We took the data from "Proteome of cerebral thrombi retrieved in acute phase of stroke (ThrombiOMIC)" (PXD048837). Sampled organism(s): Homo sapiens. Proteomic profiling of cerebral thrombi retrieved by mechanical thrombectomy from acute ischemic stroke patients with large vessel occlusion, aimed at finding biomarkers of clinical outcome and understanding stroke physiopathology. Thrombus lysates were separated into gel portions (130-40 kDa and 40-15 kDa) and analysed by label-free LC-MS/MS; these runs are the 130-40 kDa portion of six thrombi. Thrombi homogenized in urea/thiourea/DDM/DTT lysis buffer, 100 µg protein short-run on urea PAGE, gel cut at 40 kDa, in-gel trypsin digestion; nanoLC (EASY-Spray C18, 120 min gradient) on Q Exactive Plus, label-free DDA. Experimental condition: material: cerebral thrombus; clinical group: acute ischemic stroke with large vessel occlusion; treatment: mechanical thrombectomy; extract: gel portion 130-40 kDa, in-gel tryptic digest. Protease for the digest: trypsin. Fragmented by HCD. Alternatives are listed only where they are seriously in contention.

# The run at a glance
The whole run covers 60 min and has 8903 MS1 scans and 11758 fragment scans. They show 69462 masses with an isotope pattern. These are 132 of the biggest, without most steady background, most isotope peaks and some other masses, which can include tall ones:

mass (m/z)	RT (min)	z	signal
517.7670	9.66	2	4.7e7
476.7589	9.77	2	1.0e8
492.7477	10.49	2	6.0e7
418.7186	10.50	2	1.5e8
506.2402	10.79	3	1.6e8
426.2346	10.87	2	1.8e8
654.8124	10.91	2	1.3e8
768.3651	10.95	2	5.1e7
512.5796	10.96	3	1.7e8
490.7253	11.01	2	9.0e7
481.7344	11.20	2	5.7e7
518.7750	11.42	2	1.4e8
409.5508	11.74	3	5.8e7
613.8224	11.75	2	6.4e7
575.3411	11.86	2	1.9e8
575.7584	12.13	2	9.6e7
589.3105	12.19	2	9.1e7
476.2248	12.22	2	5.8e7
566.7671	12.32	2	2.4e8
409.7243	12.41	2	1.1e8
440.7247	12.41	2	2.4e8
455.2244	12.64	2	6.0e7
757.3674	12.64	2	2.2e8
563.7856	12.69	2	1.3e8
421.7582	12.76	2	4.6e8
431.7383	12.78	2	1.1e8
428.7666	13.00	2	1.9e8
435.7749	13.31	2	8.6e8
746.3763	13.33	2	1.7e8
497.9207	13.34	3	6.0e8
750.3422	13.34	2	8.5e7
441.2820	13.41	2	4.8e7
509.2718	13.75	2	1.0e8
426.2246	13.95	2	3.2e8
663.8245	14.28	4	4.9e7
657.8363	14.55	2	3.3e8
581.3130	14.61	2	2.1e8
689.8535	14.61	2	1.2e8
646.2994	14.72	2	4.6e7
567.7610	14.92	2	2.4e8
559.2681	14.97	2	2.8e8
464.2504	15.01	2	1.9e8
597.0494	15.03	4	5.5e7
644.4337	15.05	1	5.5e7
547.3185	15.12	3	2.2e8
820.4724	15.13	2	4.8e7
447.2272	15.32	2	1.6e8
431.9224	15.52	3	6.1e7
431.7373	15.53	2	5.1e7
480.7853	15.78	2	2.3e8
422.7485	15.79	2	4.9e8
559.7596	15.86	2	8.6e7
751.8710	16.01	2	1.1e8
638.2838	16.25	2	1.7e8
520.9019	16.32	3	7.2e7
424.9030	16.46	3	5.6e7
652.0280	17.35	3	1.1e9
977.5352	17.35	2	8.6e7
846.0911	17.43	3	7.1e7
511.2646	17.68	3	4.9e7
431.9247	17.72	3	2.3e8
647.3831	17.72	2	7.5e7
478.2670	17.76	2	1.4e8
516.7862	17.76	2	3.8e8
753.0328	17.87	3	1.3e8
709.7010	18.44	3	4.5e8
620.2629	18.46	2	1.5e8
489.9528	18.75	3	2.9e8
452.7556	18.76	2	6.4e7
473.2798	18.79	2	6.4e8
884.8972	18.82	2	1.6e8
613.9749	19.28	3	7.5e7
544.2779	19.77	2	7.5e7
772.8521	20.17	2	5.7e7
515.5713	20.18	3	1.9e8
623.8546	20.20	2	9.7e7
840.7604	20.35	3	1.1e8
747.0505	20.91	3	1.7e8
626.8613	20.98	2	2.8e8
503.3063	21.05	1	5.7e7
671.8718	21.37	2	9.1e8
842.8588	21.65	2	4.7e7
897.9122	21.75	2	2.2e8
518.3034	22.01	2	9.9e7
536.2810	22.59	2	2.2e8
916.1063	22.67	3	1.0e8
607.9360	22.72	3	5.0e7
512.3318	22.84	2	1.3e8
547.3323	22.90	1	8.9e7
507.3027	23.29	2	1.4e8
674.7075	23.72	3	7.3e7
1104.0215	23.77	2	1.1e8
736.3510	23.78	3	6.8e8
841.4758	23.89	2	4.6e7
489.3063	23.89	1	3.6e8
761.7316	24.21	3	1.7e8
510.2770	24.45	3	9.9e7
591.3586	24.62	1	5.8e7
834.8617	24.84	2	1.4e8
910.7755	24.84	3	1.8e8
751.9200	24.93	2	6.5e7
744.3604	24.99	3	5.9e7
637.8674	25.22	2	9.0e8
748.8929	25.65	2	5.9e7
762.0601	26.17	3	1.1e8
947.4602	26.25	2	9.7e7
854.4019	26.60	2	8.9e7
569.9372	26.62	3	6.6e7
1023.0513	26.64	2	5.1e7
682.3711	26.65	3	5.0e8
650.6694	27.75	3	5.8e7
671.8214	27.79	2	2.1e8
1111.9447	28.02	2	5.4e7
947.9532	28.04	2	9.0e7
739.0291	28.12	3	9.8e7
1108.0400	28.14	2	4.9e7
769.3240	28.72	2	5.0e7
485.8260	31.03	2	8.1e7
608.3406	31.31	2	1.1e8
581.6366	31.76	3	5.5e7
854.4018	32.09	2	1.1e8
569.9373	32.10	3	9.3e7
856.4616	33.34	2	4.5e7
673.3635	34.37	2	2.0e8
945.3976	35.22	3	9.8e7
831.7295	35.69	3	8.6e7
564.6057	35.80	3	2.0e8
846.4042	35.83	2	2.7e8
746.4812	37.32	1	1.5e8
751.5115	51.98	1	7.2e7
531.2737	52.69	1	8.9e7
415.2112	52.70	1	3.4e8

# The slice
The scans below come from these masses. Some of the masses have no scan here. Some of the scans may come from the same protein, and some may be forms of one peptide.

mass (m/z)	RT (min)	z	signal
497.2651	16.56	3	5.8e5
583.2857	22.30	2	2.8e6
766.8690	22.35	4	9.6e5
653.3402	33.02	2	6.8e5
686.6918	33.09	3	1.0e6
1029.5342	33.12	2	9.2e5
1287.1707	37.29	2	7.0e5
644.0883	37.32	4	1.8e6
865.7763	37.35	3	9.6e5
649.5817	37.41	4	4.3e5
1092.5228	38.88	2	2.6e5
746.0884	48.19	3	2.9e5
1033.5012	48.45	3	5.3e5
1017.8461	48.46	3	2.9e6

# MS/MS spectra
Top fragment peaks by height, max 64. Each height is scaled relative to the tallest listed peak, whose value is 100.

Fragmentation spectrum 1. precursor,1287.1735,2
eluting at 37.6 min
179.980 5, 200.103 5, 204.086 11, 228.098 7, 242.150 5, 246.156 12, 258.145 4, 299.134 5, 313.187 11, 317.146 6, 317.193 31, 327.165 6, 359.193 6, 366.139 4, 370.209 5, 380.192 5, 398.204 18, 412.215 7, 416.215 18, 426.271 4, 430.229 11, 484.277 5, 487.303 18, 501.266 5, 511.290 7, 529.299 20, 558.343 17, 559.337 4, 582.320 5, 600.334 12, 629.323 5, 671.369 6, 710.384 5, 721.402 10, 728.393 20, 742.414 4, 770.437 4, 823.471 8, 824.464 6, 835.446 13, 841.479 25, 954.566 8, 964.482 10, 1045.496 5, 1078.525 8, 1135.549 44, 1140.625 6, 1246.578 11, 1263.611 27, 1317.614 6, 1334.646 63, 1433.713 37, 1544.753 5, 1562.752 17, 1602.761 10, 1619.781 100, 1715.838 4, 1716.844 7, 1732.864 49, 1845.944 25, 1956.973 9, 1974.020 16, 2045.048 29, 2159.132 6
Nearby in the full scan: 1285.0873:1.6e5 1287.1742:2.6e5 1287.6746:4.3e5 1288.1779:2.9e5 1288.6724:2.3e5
Match: AVSSAIAQLLGEVAQGNENYAGIAAR, probability 99%
Fragment annotation: [(246.156, "y2"), (317.193, "y3"), (487.303, "y5"), (558.343, "y6"), (721.402, "y7"), (835.446, "y8"), (964.482, "y9"), (1078.525, "y10"), (1135.549, "y11"), (1263.611, "y12"), (1334.646, "y13"), (1433.713, "y14"), (1562.752, "y15"), (1619.781, "y16"), (1732.864, "y17"), (1845.944, "y18"), (1974.020, "y19"), (2045.048, "y20"), (258.145, "b3"), (416.215, "b5"), (529.299, "b6"), (600.334, "b7"), (728.393, "b8"), (841.479, "b9"), (954.566, "b10"), (1140.625, "b12"), (1246.578, "y12-NH3"), (1317.614, "y13-NH3"), (1544.753, "y15-H2O"), (1602.761, "y16-NH3"), (1715.838, "y17-NH3"), (1956.973, "y19-NH3"), (327.165, "b4-H2O"), (398.204, "b5-H2O"), (511.290, "b6-H2O"), (582.320, "b7-H2O"), (710.384, "b8-H2O"), (823.471, "b9-H2O"), (200.103, "internal-AQ"), (242.150, "internal-QL"), (313.187, "internal-IAQ"), (359.193, "internal-SSAI"), (426.271, "internal-IAQL"), (1716.844, "y17-NH3 M+1")]

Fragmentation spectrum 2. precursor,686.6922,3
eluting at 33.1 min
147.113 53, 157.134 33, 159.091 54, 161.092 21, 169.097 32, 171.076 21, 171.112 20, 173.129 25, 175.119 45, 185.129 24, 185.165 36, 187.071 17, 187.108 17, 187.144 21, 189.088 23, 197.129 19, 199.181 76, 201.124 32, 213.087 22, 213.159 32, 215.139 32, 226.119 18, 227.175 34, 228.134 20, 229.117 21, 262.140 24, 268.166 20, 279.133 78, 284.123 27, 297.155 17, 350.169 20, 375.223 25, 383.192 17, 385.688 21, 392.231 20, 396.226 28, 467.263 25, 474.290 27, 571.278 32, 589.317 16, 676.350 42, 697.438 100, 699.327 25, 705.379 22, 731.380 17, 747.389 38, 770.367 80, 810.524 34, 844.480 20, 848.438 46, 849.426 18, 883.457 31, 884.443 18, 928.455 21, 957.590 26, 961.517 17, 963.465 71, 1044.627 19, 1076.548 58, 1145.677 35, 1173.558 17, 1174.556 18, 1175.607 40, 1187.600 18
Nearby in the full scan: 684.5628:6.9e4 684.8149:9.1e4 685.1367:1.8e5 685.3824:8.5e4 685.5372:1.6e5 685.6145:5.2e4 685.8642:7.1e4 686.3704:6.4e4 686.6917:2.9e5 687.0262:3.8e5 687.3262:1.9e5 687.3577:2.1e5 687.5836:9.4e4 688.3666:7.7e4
Match: TSDPAVQAIVLDTASDVLDK, probability 99%
Fragment annotation: [(147.113, "y1"), (262.140, "y2"), (375.223, "y3"), (474.290, "y4"), (589.317, "y5"), (676.350, "y6"), (747.389, "y7"), (848.438, "y8"), (963.465, "y9"), (1076.548, "y10"), (1175.607, "y11"), (189.088, "b2"), (571.278, "b6"), (699.327, "b7"), (770.367, "b8"), (883.457, "b9"), (171.076, "b2-H2O"), (161.092, "a2"), (268.166, "internal-PAV"), (284.123, "internal-DPA"), (383.192, "internal-DPAV"), (396.226, "internal-PAVQ"), (467.263, "internal-PAVQA")]

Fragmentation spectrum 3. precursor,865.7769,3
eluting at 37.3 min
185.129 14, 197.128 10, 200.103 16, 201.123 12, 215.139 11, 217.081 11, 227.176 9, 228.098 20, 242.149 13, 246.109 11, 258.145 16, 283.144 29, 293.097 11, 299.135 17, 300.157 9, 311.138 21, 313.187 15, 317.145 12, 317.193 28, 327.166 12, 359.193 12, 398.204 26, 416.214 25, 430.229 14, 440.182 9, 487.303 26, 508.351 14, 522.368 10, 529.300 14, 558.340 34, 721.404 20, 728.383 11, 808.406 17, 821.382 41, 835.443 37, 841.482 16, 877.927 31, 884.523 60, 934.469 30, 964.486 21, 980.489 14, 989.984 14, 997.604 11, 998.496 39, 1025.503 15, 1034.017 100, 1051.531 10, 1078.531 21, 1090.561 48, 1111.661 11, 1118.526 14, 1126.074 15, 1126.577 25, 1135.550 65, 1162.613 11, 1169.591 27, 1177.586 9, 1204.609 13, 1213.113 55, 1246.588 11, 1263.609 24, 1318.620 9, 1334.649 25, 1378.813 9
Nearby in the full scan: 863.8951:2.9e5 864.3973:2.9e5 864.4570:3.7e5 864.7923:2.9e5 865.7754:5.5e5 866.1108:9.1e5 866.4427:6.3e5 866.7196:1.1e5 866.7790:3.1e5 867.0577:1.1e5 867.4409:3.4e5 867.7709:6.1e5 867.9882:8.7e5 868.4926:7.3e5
Relative to scan 1, the neutral mass is about 21.98 Da heavier. Shared peaks include that scan's y6, y7, y8, y9, y10, y11, y12 and y13. Shifted by that mass: scan 1's b12 to 1162.613.
Match: AVSSAIAQLLGEVAQGNENYAGIAAR, carrying a sodium ion in place of a proton (+21.982 Da) at an undetermined site, probability 90%
Fragment annotation: [(317.193, "y3"), (487.303, "y5"), (558.340, "y6"), (721.404, "y7"), (835.443, "y8"), (964.486, "y9"), (1078.531, "y10"), (1135.550, "y11"), (1263.609, "y12"), (1334.649, "y13"), (821.382, "y16^2"), (877.927, "y17^2"), (934.469, "y18^2"), (998.496, "y19^2"), (1034.017, "y20^2"), (1090.561, "y21^2"), (1126.074, "y22^2"), (1169.591, "y23^2"), (1213.113, "y24^2"), (258.145, "b3"), (416.214, "b5"), (529.300, "b6"), (841.482, "b9"), (1162.613, "b12"), (1118.526, "y11-NH3"), (1246.588, "y12-NH3"), (989.984, "y19-NH3^2"), (1025.503, "y20-NH3^2"), (1204.609, "y24-NH3^2"), (327.166, "b4-H2O"), (398.204, "b5-H2O"), (185.129, "internal-AI"), (200.103, "internal-AQ"), (227.176, "internal-LL"), (228.098, "internal-SSA-H2O"), (242.149, "internal-QL"), (246.109, "internal-SSA"), (313.187, "internal-IAQ"), (359.193, "internal-SSAI"), (1126.577, "y22^2 M+1")]

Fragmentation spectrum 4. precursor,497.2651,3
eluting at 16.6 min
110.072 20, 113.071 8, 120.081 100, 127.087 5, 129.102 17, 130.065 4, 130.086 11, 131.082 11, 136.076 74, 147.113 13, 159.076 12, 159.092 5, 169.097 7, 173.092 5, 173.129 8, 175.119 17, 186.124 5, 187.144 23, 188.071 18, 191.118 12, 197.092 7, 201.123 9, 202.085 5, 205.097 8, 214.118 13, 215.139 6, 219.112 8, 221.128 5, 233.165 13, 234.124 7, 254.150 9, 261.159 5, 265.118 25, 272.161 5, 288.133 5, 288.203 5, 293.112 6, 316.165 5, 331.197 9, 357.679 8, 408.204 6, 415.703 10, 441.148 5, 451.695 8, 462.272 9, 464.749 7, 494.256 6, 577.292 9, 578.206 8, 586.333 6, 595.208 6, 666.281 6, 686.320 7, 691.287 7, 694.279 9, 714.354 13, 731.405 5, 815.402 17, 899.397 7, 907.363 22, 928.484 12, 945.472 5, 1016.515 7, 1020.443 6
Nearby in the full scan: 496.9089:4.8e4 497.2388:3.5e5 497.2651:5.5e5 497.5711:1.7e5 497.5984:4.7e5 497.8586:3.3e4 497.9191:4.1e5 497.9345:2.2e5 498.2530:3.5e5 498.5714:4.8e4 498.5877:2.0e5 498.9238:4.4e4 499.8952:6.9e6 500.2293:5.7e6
Match: VNFLASNIHYPSK, probability 99%
Fragment annotation: [(147.113, "y1"), (331.197, "y3"), (494.256, "y4"), (316.165, "y5^2"), (945.472, "y8"), (1016.515, "y9"), (214.118, "b2"), (129.102, "y1-H2O"), (130.086, "y1-NH3"), (197.092, "b2-NH3"), (186.124, "a2"), (254.150, "internal-LAS-H2O"), (272.161, "internal-LAS"), (110.072, "immonium H"), (120.081, "immonium F"), (136.076, "immonium Y")]
Further peaks fit a co-eluting peptide: YEASILTHDSSIR (3+, m/z 497.92): y1 175.119, y2 288.203, b2 293.112, y5 577.292, y6 714.354, y7 815.402, y8 928.484

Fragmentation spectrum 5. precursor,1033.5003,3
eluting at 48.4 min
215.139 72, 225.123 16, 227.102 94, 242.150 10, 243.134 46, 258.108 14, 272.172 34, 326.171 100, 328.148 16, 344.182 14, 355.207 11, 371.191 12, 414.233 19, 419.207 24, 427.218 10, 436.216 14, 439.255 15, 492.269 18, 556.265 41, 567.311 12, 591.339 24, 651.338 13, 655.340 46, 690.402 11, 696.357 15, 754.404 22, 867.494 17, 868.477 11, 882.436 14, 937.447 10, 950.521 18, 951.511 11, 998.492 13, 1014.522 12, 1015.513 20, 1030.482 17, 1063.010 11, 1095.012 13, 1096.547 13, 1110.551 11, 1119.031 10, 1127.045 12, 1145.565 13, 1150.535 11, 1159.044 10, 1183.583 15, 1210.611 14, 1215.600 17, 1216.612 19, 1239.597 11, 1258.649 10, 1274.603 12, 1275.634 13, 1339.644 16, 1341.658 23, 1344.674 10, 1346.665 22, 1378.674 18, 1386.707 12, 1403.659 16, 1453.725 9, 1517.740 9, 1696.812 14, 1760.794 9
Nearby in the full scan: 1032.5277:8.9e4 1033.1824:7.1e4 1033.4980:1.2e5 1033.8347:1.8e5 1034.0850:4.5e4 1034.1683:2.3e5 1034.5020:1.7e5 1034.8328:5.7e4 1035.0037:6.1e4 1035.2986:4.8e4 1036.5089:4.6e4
Match: ELTPEVLQEWLDELEEMM[Oxidation]LVVHM[Oxidation]PR, probability 95%
Fragment annotation: [(272.172, "y2"), (419.207, "y3"), (556.265, "y4"), (655.340, "y5"), (754.404, "y6"), (867.494, "y7"), (1014.522, "y8"), (1145.565, "y9"), (1274.603, "y10"), (1403.659, "y11"), (1760.794, "y14"), (937.447, "y15^2"), (1030.482, "y16^2"), (1095.012, "y17^2"), (1159.044, "y18^2"), (1215.600, "y19^2"), (243.134, "b2"), (344.182, "b3"), (1453.725, "b12"), (355.207, "y3-CH4SO"), (492.269, "y4-CH4SO"), (591.339, "y5-CH4SO"), (690.402, "y6-CH4SO"), (950.521, "y8-CH4SO"), (1210.611, "y10-CH4SO"), (1339.644, "y11-CH4SO"), (1696.812, "y14-CH4SO"), (998.492, "y16-CH4SO^2"), (1063.010, "y17-CH4SO^2"), (1127.045, "y18-CH4SO^2"), (1150.535, "y18-NH3^2"), (1183.583, "y19-CH4SO^2"), (225.123, "b2-H2O"), (326.171, "b3-H2O"), (651.338, "b6-H2O"), (215.139, "a2"), (227.102, "internal-PE"), (242.150, "internal-LQ"), (258.108, "internal-QE"), (371.191, "internal-LQE"), (427.218, "internal-TPEV"), (439.255, "internal-PEVL"), (567.311, "internal-PEVLQ"), (696.357, "internal-PEVLQE")]

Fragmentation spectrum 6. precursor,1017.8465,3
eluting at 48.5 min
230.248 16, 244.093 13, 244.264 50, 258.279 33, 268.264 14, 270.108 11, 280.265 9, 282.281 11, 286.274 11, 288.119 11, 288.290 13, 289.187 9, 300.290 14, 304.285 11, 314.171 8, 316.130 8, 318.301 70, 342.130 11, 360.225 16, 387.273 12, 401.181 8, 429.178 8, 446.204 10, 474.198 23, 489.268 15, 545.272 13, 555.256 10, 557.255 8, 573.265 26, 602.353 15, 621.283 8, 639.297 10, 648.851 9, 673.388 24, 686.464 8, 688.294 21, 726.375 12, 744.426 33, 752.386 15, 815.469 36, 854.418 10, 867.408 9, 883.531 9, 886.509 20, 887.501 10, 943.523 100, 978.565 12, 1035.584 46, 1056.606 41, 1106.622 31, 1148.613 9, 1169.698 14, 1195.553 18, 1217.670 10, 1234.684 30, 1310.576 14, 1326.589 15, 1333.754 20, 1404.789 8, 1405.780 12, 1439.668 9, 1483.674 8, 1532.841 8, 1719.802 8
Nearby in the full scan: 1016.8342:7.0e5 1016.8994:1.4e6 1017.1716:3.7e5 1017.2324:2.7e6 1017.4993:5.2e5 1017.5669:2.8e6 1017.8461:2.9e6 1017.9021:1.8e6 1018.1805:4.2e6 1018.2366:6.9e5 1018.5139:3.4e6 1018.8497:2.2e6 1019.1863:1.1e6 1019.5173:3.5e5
Match: GTEWVDPEDPTVIAENELLGAAAAIEAAAK, probability 99%
Fragment annotation: [(289.187, "y3"), (360.225, "y4"), (489.268, "y5"), (602.353, "y6"), (673.388, "y7"), (744.426, "y8"), (815.469, "y9"), (886.509, "y10"), (943.523, "y11"), (1056.606, "y12"), (1169.698, "y13"), (288.119, "b3"), (474.198, "b4"), (573.265, "b5"), (688.294, "b6"), (1326.589, "b12"), (1439.668, "b13"), (270.108, "b3-H2O"), (555.256, "b5-H2O"), (446.204, "a4"), (545.272, "a5"), (314.171, "internal-IAE"), (342.130, "internal-DPE"), (401.181, "internal-WVD"), (639.297, "internal-PEDPTV")]

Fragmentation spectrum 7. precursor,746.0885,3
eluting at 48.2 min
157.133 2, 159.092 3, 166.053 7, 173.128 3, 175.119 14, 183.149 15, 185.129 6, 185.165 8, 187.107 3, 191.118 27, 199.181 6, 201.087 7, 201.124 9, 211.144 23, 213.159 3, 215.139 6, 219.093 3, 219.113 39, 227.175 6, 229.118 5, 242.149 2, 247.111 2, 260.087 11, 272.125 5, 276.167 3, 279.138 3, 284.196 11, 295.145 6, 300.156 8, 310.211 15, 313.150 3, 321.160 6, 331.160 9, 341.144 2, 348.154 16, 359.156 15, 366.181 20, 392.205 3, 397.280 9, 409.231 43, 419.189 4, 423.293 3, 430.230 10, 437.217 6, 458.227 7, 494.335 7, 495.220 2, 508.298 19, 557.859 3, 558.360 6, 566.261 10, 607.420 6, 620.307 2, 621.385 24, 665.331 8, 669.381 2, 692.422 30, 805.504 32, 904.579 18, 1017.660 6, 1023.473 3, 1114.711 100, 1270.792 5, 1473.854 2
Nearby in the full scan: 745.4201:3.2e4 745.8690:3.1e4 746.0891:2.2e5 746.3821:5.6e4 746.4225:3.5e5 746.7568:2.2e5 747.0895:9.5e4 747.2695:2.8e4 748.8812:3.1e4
Match: AFFAEVVSDGVPLVLALVPHR, probability 99%
Fragment annotation: [(175.119, "y1"), (409.231, "y3"), (508.298, "y4"), (621.385, "y5"), (692.422, "y6"), (805.504, "y7"), (904.579, "y8"), (1017.660, "y9"), (1114.711, "y10"), (557.859, "y10^2"), (1270.792, "y12"), (219.113, "b2"), (366.181, "b3"), (437.217, "b4"), (566.261, "b5"), (665.331, "b6"), (1023.473, "b10"), (392.205, "y3-NH3"), (191.118, "a2"), (157.133, "internal-LA-CO"), (183.149, "internal-PL-CO"), (185.129, "internal-LA"), (185.165, "internal-LV-CO"), (187.107, "internal-VS"), (201.087, "internal-AE"), (201.124, "internal-EV-CO"), (211.144, "internal-PL"), (213.159, "internal-LV"), (229.118, "internal-EV"), (260.087, "internal-SDG"), (272.125, "internal-DGV"), (284.196, "internal-VLA"), (295.145, "internal-FF"), (300.156, "internal-AEV"), (310.211, "internal-VPL"), (348.154, "internal-FAE"), (359.156, "internal-VSDG"), (397.280, "internal-LVLA"), (494.335, "internal-PLVLA"), (607.420, "internal-PLVLAL")]

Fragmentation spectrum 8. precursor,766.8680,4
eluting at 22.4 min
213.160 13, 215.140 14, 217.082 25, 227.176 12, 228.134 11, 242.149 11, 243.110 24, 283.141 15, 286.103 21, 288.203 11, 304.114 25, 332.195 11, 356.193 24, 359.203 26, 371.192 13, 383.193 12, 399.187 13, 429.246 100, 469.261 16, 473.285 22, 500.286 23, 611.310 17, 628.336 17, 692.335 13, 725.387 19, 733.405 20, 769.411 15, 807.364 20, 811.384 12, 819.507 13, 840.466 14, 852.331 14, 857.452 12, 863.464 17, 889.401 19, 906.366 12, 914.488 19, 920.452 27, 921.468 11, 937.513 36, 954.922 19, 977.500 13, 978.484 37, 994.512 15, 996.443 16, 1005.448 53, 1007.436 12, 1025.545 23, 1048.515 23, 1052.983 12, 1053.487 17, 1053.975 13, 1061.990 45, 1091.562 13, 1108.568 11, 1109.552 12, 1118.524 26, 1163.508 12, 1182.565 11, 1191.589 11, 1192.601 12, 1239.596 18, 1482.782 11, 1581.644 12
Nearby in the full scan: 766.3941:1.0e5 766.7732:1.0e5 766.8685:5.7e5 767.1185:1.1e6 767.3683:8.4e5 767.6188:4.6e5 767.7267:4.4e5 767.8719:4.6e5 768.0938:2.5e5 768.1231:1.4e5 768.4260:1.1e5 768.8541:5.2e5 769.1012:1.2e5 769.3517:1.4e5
Match: AVTDSINQLITMCTQQAP[Oxidation]GQKECDNALR, probability 65%; or AVTDSINQLITM[Oxidation]CTQQAPGQKECDNALR, probability 25%
The doubt is over which residue is modified.
Fragment annotation for the leading candidate: [(288.203, "y2"), (473.285, "y4"), (889.401, "y16^2"), (954.922, "y17^2"), (1005.448, "y18^2"), (1061.990, "y19^2"), (1118.524, "y20^2"), (1182.565, "y21^2"), (1239.596, "y22^2"), (996.443, "y18-H2O^2"), (1052.983, "y19-H2O^2"), (1053.487, "y19-NH3^2"), (286.103, "internal-TDS-H2O"), (304.114, "internal-TDS"), (356.193, "internal-INQ")]

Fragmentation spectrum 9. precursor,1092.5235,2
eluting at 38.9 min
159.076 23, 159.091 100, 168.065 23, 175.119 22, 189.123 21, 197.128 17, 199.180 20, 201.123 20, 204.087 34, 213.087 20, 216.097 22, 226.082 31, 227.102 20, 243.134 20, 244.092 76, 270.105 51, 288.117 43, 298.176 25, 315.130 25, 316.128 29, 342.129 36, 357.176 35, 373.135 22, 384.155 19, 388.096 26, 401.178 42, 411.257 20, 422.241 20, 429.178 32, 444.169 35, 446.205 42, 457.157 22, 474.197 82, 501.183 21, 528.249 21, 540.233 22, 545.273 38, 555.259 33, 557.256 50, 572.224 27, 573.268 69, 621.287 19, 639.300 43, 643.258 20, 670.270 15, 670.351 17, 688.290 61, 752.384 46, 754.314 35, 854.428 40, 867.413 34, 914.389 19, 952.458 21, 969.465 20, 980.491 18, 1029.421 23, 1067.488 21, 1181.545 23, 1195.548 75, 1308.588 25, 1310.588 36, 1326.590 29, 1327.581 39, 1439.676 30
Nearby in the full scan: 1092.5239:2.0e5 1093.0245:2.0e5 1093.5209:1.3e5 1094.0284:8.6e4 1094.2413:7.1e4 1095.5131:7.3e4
Compared with scan 6, this peptide measures about 867.49 Da lighter. The peaks in common include that scan's b3, b4, b5, b6, b12 and b13. Moved by the same mass: that scan's y12 to 189.123 (y2 here).
Match: GTEWVDPEDPTVIAENELLG, probability 99%
Fragment annotation: [(189.123, "y2"), (159.076, "b2"), (288.117, "b3"), (474.197, "b4"), (573.268, "b5"), (688.290, "b6"), (914.389, "b8"), (1029.421, "b9"), (1326.590, "b12"), (1439.676, "b13"), (270.105, "b3-H2O"), (555.259, "b5-H2O"), (670.270, "b6-H2O"), (1308.588, "b12-H2O"), (446.205, "a4"), (545.273, "a5"), (298.176, "internal-PTV"), (315.130, "internal-AEN"), (342.129, "internal-DPE"), (357.176, "internal-NEL"), (373.135, "internal-ENE"), (411.257, "internal-PTVI"), (444.169, "internal-AENE"), (457.157, "internal-DPED"), (540.233, "internal-PEDPT"), (639.300, "internal-PEDPTV"), (159.091, "immonium W")]

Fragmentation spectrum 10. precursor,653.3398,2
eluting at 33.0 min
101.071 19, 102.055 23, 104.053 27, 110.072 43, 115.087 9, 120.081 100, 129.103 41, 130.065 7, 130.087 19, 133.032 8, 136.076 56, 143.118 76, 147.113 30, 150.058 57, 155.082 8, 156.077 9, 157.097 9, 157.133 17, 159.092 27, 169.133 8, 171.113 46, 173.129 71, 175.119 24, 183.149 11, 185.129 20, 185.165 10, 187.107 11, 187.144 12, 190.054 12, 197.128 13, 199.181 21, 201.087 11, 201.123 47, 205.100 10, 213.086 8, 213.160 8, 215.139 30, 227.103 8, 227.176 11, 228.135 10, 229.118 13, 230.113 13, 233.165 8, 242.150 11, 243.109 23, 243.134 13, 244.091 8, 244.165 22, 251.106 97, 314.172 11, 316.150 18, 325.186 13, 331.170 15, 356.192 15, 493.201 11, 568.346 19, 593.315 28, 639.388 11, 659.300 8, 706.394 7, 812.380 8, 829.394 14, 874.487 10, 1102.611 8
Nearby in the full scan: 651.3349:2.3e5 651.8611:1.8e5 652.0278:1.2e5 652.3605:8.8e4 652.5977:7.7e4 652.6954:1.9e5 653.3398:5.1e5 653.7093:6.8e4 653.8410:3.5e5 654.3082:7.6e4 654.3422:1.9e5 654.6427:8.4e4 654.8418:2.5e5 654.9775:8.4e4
Match: AVTDSINQLITM, probability 60%
Fragment annotation: [(150.058, "y1"), (251.106, "y2"), (171.113, "b2"), (829.394, "b8"), (812.380, "b8-NH3"), (143.118, "a2"), (244.165, "a3"), (316.150, "internal-VTD"), (356.192, "internal-INQ"), (101.071, "immonium Q"), (104.053, "immonium M")]

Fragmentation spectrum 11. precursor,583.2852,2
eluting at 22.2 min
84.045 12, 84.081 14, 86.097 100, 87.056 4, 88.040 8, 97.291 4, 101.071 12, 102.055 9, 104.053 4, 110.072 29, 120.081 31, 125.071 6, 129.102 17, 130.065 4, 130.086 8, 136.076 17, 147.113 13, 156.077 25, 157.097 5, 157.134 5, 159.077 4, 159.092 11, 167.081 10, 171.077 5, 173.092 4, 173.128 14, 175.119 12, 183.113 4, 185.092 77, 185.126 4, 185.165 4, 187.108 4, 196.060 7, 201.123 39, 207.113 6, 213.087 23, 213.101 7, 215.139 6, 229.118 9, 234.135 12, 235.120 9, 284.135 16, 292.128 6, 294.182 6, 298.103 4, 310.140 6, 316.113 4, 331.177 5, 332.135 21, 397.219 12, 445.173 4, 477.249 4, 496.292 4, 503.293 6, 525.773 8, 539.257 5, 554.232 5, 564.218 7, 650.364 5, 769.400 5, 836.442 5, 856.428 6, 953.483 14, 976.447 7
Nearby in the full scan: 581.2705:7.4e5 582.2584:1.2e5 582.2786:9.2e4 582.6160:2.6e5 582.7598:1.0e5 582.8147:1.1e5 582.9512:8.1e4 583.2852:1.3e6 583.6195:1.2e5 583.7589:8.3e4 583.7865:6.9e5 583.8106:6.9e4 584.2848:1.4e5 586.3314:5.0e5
Match: DPPSWSVLAGH, probability 99%
Fragment annotation: [(156.077, "y1"), (213.101, "y2"), (284.135, "y3"), (397.219, "y4"), (496.292, "y5"), (769.400, "y7"), (856.428, "y8"), (477.249, "y9^2"), (525.773, "y10^2"), (213.087, "b2"), (310.140, "b3"), (953.483, "b9"), (292.128, "b3-H2O"), (88.040, "a1"), (185.092, "a2"), (187.108, "internal-SV"), (86.097, "immonium L/I"), (110.072, "immonium H"), (159.092, "immonium W")]

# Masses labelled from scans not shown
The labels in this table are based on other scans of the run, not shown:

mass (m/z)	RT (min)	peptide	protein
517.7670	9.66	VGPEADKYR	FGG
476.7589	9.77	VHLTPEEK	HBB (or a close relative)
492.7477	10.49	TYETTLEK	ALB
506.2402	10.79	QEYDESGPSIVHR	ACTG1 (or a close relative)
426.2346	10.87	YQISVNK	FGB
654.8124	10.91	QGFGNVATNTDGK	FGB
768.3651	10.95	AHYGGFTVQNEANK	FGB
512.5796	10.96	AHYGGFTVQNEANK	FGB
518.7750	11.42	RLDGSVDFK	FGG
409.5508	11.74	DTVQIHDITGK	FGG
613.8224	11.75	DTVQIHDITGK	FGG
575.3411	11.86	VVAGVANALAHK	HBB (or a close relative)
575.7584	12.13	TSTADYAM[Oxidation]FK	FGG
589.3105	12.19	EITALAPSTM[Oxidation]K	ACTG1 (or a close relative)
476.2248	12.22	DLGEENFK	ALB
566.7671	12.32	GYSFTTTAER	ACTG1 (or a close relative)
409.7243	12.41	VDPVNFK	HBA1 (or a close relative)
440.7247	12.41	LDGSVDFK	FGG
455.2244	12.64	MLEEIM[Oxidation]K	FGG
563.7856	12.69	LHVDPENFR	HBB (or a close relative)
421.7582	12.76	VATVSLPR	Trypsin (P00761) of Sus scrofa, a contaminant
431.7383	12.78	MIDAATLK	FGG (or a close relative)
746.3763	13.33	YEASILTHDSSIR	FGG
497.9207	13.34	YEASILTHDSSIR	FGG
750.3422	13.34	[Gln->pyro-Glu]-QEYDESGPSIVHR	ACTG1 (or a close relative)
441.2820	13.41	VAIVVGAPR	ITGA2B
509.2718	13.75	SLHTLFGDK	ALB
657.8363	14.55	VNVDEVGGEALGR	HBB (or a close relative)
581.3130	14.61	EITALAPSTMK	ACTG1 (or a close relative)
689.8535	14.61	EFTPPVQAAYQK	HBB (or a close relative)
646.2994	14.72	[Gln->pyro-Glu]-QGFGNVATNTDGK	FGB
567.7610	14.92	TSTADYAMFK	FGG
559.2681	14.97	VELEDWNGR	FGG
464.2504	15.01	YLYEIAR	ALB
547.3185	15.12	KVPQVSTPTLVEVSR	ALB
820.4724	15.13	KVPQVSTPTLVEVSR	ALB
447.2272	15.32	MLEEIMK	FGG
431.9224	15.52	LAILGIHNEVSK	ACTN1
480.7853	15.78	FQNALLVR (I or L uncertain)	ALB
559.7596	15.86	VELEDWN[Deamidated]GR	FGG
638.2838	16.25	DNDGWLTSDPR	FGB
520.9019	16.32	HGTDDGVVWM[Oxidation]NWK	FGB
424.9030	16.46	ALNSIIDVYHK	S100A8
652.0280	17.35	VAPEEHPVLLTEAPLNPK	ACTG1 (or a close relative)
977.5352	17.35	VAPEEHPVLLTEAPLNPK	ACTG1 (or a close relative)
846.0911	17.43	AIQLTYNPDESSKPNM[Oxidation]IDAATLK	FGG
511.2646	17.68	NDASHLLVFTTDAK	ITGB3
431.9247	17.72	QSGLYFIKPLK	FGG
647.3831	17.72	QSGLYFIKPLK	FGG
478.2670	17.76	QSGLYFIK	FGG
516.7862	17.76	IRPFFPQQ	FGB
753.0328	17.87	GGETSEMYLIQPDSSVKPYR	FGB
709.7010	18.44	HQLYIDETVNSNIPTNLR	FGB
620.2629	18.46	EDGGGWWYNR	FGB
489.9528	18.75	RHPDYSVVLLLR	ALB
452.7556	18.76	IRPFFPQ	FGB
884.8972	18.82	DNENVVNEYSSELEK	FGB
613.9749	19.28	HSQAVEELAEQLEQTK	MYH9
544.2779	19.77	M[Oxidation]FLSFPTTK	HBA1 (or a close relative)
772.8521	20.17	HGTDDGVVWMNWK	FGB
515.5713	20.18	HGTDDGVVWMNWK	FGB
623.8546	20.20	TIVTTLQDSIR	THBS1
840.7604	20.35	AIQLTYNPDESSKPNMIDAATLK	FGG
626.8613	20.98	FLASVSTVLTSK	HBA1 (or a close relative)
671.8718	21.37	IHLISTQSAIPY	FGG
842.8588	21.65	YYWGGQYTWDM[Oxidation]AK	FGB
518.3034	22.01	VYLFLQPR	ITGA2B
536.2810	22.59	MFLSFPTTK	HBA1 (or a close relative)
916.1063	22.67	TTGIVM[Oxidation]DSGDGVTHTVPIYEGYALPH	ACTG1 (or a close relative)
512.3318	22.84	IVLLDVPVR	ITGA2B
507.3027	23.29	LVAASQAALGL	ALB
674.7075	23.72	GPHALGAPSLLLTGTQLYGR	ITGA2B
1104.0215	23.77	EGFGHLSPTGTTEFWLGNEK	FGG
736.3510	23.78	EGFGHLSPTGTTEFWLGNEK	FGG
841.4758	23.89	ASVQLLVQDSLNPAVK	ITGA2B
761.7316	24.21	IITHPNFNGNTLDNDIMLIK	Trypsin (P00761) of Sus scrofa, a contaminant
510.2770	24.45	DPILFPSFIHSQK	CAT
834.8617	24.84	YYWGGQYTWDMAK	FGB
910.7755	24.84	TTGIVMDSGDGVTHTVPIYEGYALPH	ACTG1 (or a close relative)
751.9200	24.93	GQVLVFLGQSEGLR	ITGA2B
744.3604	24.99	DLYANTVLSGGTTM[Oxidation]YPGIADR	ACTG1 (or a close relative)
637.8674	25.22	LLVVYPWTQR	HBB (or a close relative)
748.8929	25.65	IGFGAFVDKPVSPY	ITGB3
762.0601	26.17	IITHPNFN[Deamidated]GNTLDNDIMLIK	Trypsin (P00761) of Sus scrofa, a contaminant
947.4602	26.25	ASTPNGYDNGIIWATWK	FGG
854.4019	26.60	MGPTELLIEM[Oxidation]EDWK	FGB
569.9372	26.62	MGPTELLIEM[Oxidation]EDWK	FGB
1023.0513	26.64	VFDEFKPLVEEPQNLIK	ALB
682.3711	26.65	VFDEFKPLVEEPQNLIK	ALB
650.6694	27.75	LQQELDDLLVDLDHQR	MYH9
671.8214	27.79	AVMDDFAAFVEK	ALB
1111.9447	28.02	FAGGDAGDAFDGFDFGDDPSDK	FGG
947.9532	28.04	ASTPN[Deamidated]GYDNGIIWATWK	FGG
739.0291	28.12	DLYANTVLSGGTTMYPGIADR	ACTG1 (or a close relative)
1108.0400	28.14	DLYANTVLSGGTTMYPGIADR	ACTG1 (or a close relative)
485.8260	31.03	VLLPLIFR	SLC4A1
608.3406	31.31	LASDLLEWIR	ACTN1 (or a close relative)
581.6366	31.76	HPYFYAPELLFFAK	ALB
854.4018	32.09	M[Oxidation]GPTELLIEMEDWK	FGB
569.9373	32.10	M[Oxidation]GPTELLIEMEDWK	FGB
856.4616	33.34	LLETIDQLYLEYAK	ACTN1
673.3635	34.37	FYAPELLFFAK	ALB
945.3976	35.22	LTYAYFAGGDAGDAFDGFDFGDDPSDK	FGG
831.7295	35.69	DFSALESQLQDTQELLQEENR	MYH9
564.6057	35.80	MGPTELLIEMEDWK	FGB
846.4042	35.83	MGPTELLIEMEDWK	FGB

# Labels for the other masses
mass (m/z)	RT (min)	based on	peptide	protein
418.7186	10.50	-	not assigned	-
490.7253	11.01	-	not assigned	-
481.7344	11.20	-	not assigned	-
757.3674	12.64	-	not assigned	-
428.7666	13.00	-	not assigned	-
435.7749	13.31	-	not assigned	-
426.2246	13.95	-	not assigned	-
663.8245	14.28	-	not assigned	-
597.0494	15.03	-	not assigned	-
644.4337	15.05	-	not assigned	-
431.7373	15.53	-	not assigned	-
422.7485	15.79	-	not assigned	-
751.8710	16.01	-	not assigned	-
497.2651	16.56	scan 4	VNFLASNIHYPSK	VNN1
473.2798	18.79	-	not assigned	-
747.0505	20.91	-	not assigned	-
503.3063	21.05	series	probably a PEG-type polymer or detergent, one of a series with steps of C2H4O	-
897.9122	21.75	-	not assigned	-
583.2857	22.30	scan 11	DPPSWSVLAGH	TLN1
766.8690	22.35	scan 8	AVTDSINQLITMCTQQAP[Oxidation]GQKECDNALR (site uncertain)	TLN1
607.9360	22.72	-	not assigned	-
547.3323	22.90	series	probably a PEG-type polymer or detergent, one of a series with steps of C2H4O	-
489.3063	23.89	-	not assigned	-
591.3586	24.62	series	probably a PEG-type polymer or detergent, one of a series with steps of C2H4O	-
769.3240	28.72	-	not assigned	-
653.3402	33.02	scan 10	AVTDSINQLITM (uncertain)	TLN1, if the peptide is right
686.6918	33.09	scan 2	TSDPAVQAIVLDTASDVLDK	TLN1
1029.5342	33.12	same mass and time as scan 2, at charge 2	TSDPAVQAIVLDTASDVLDK	TLN1
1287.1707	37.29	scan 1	AVSSAIAQLLGEVAQGNENYAGIAAR	TLN1
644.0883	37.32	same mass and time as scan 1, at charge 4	AVSSAIAQLLGEVAQGNENYAGIAAR	TLN1
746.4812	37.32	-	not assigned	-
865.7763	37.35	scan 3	AVSSAIAQLLGEVAQGNENYAGIAAR with a sodium ion in place of a proton (+21.982 Da); the site is not settled	TLN1
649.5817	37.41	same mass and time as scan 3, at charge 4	AVSSAIAQLLGEVAQGNENYAGIAAR, carrying a sodium ion in place of a proton (+21.982 Da) at an undetermined site	TLN1
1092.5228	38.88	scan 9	GTEWVDPEDPTVIAENELLG	TLN1
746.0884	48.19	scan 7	AFFAEVVSDGVPLVLALVPHR	NBEAL2
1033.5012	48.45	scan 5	ELTPEVLQEWLDELEEMM[Oxidation]LVVHM[Oxidation]PR	SERPINC1
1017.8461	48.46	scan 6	GTEWVDPEDPTVIAENELLGAAAAIEAAAK	TLN1
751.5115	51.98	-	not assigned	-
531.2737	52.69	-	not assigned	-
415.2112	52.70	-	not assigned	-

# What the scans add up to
- Scans 1, 2, 3, 6, 8, 9 and 11: 6 peptides of Talin-1 (TLN1, Q9Y490). These scans cover residues 1097-1122, 1142-1161, 1341-1368, 1626-1636 and 2292-2321 of its 2541 residues. Scan 10 may belong here too.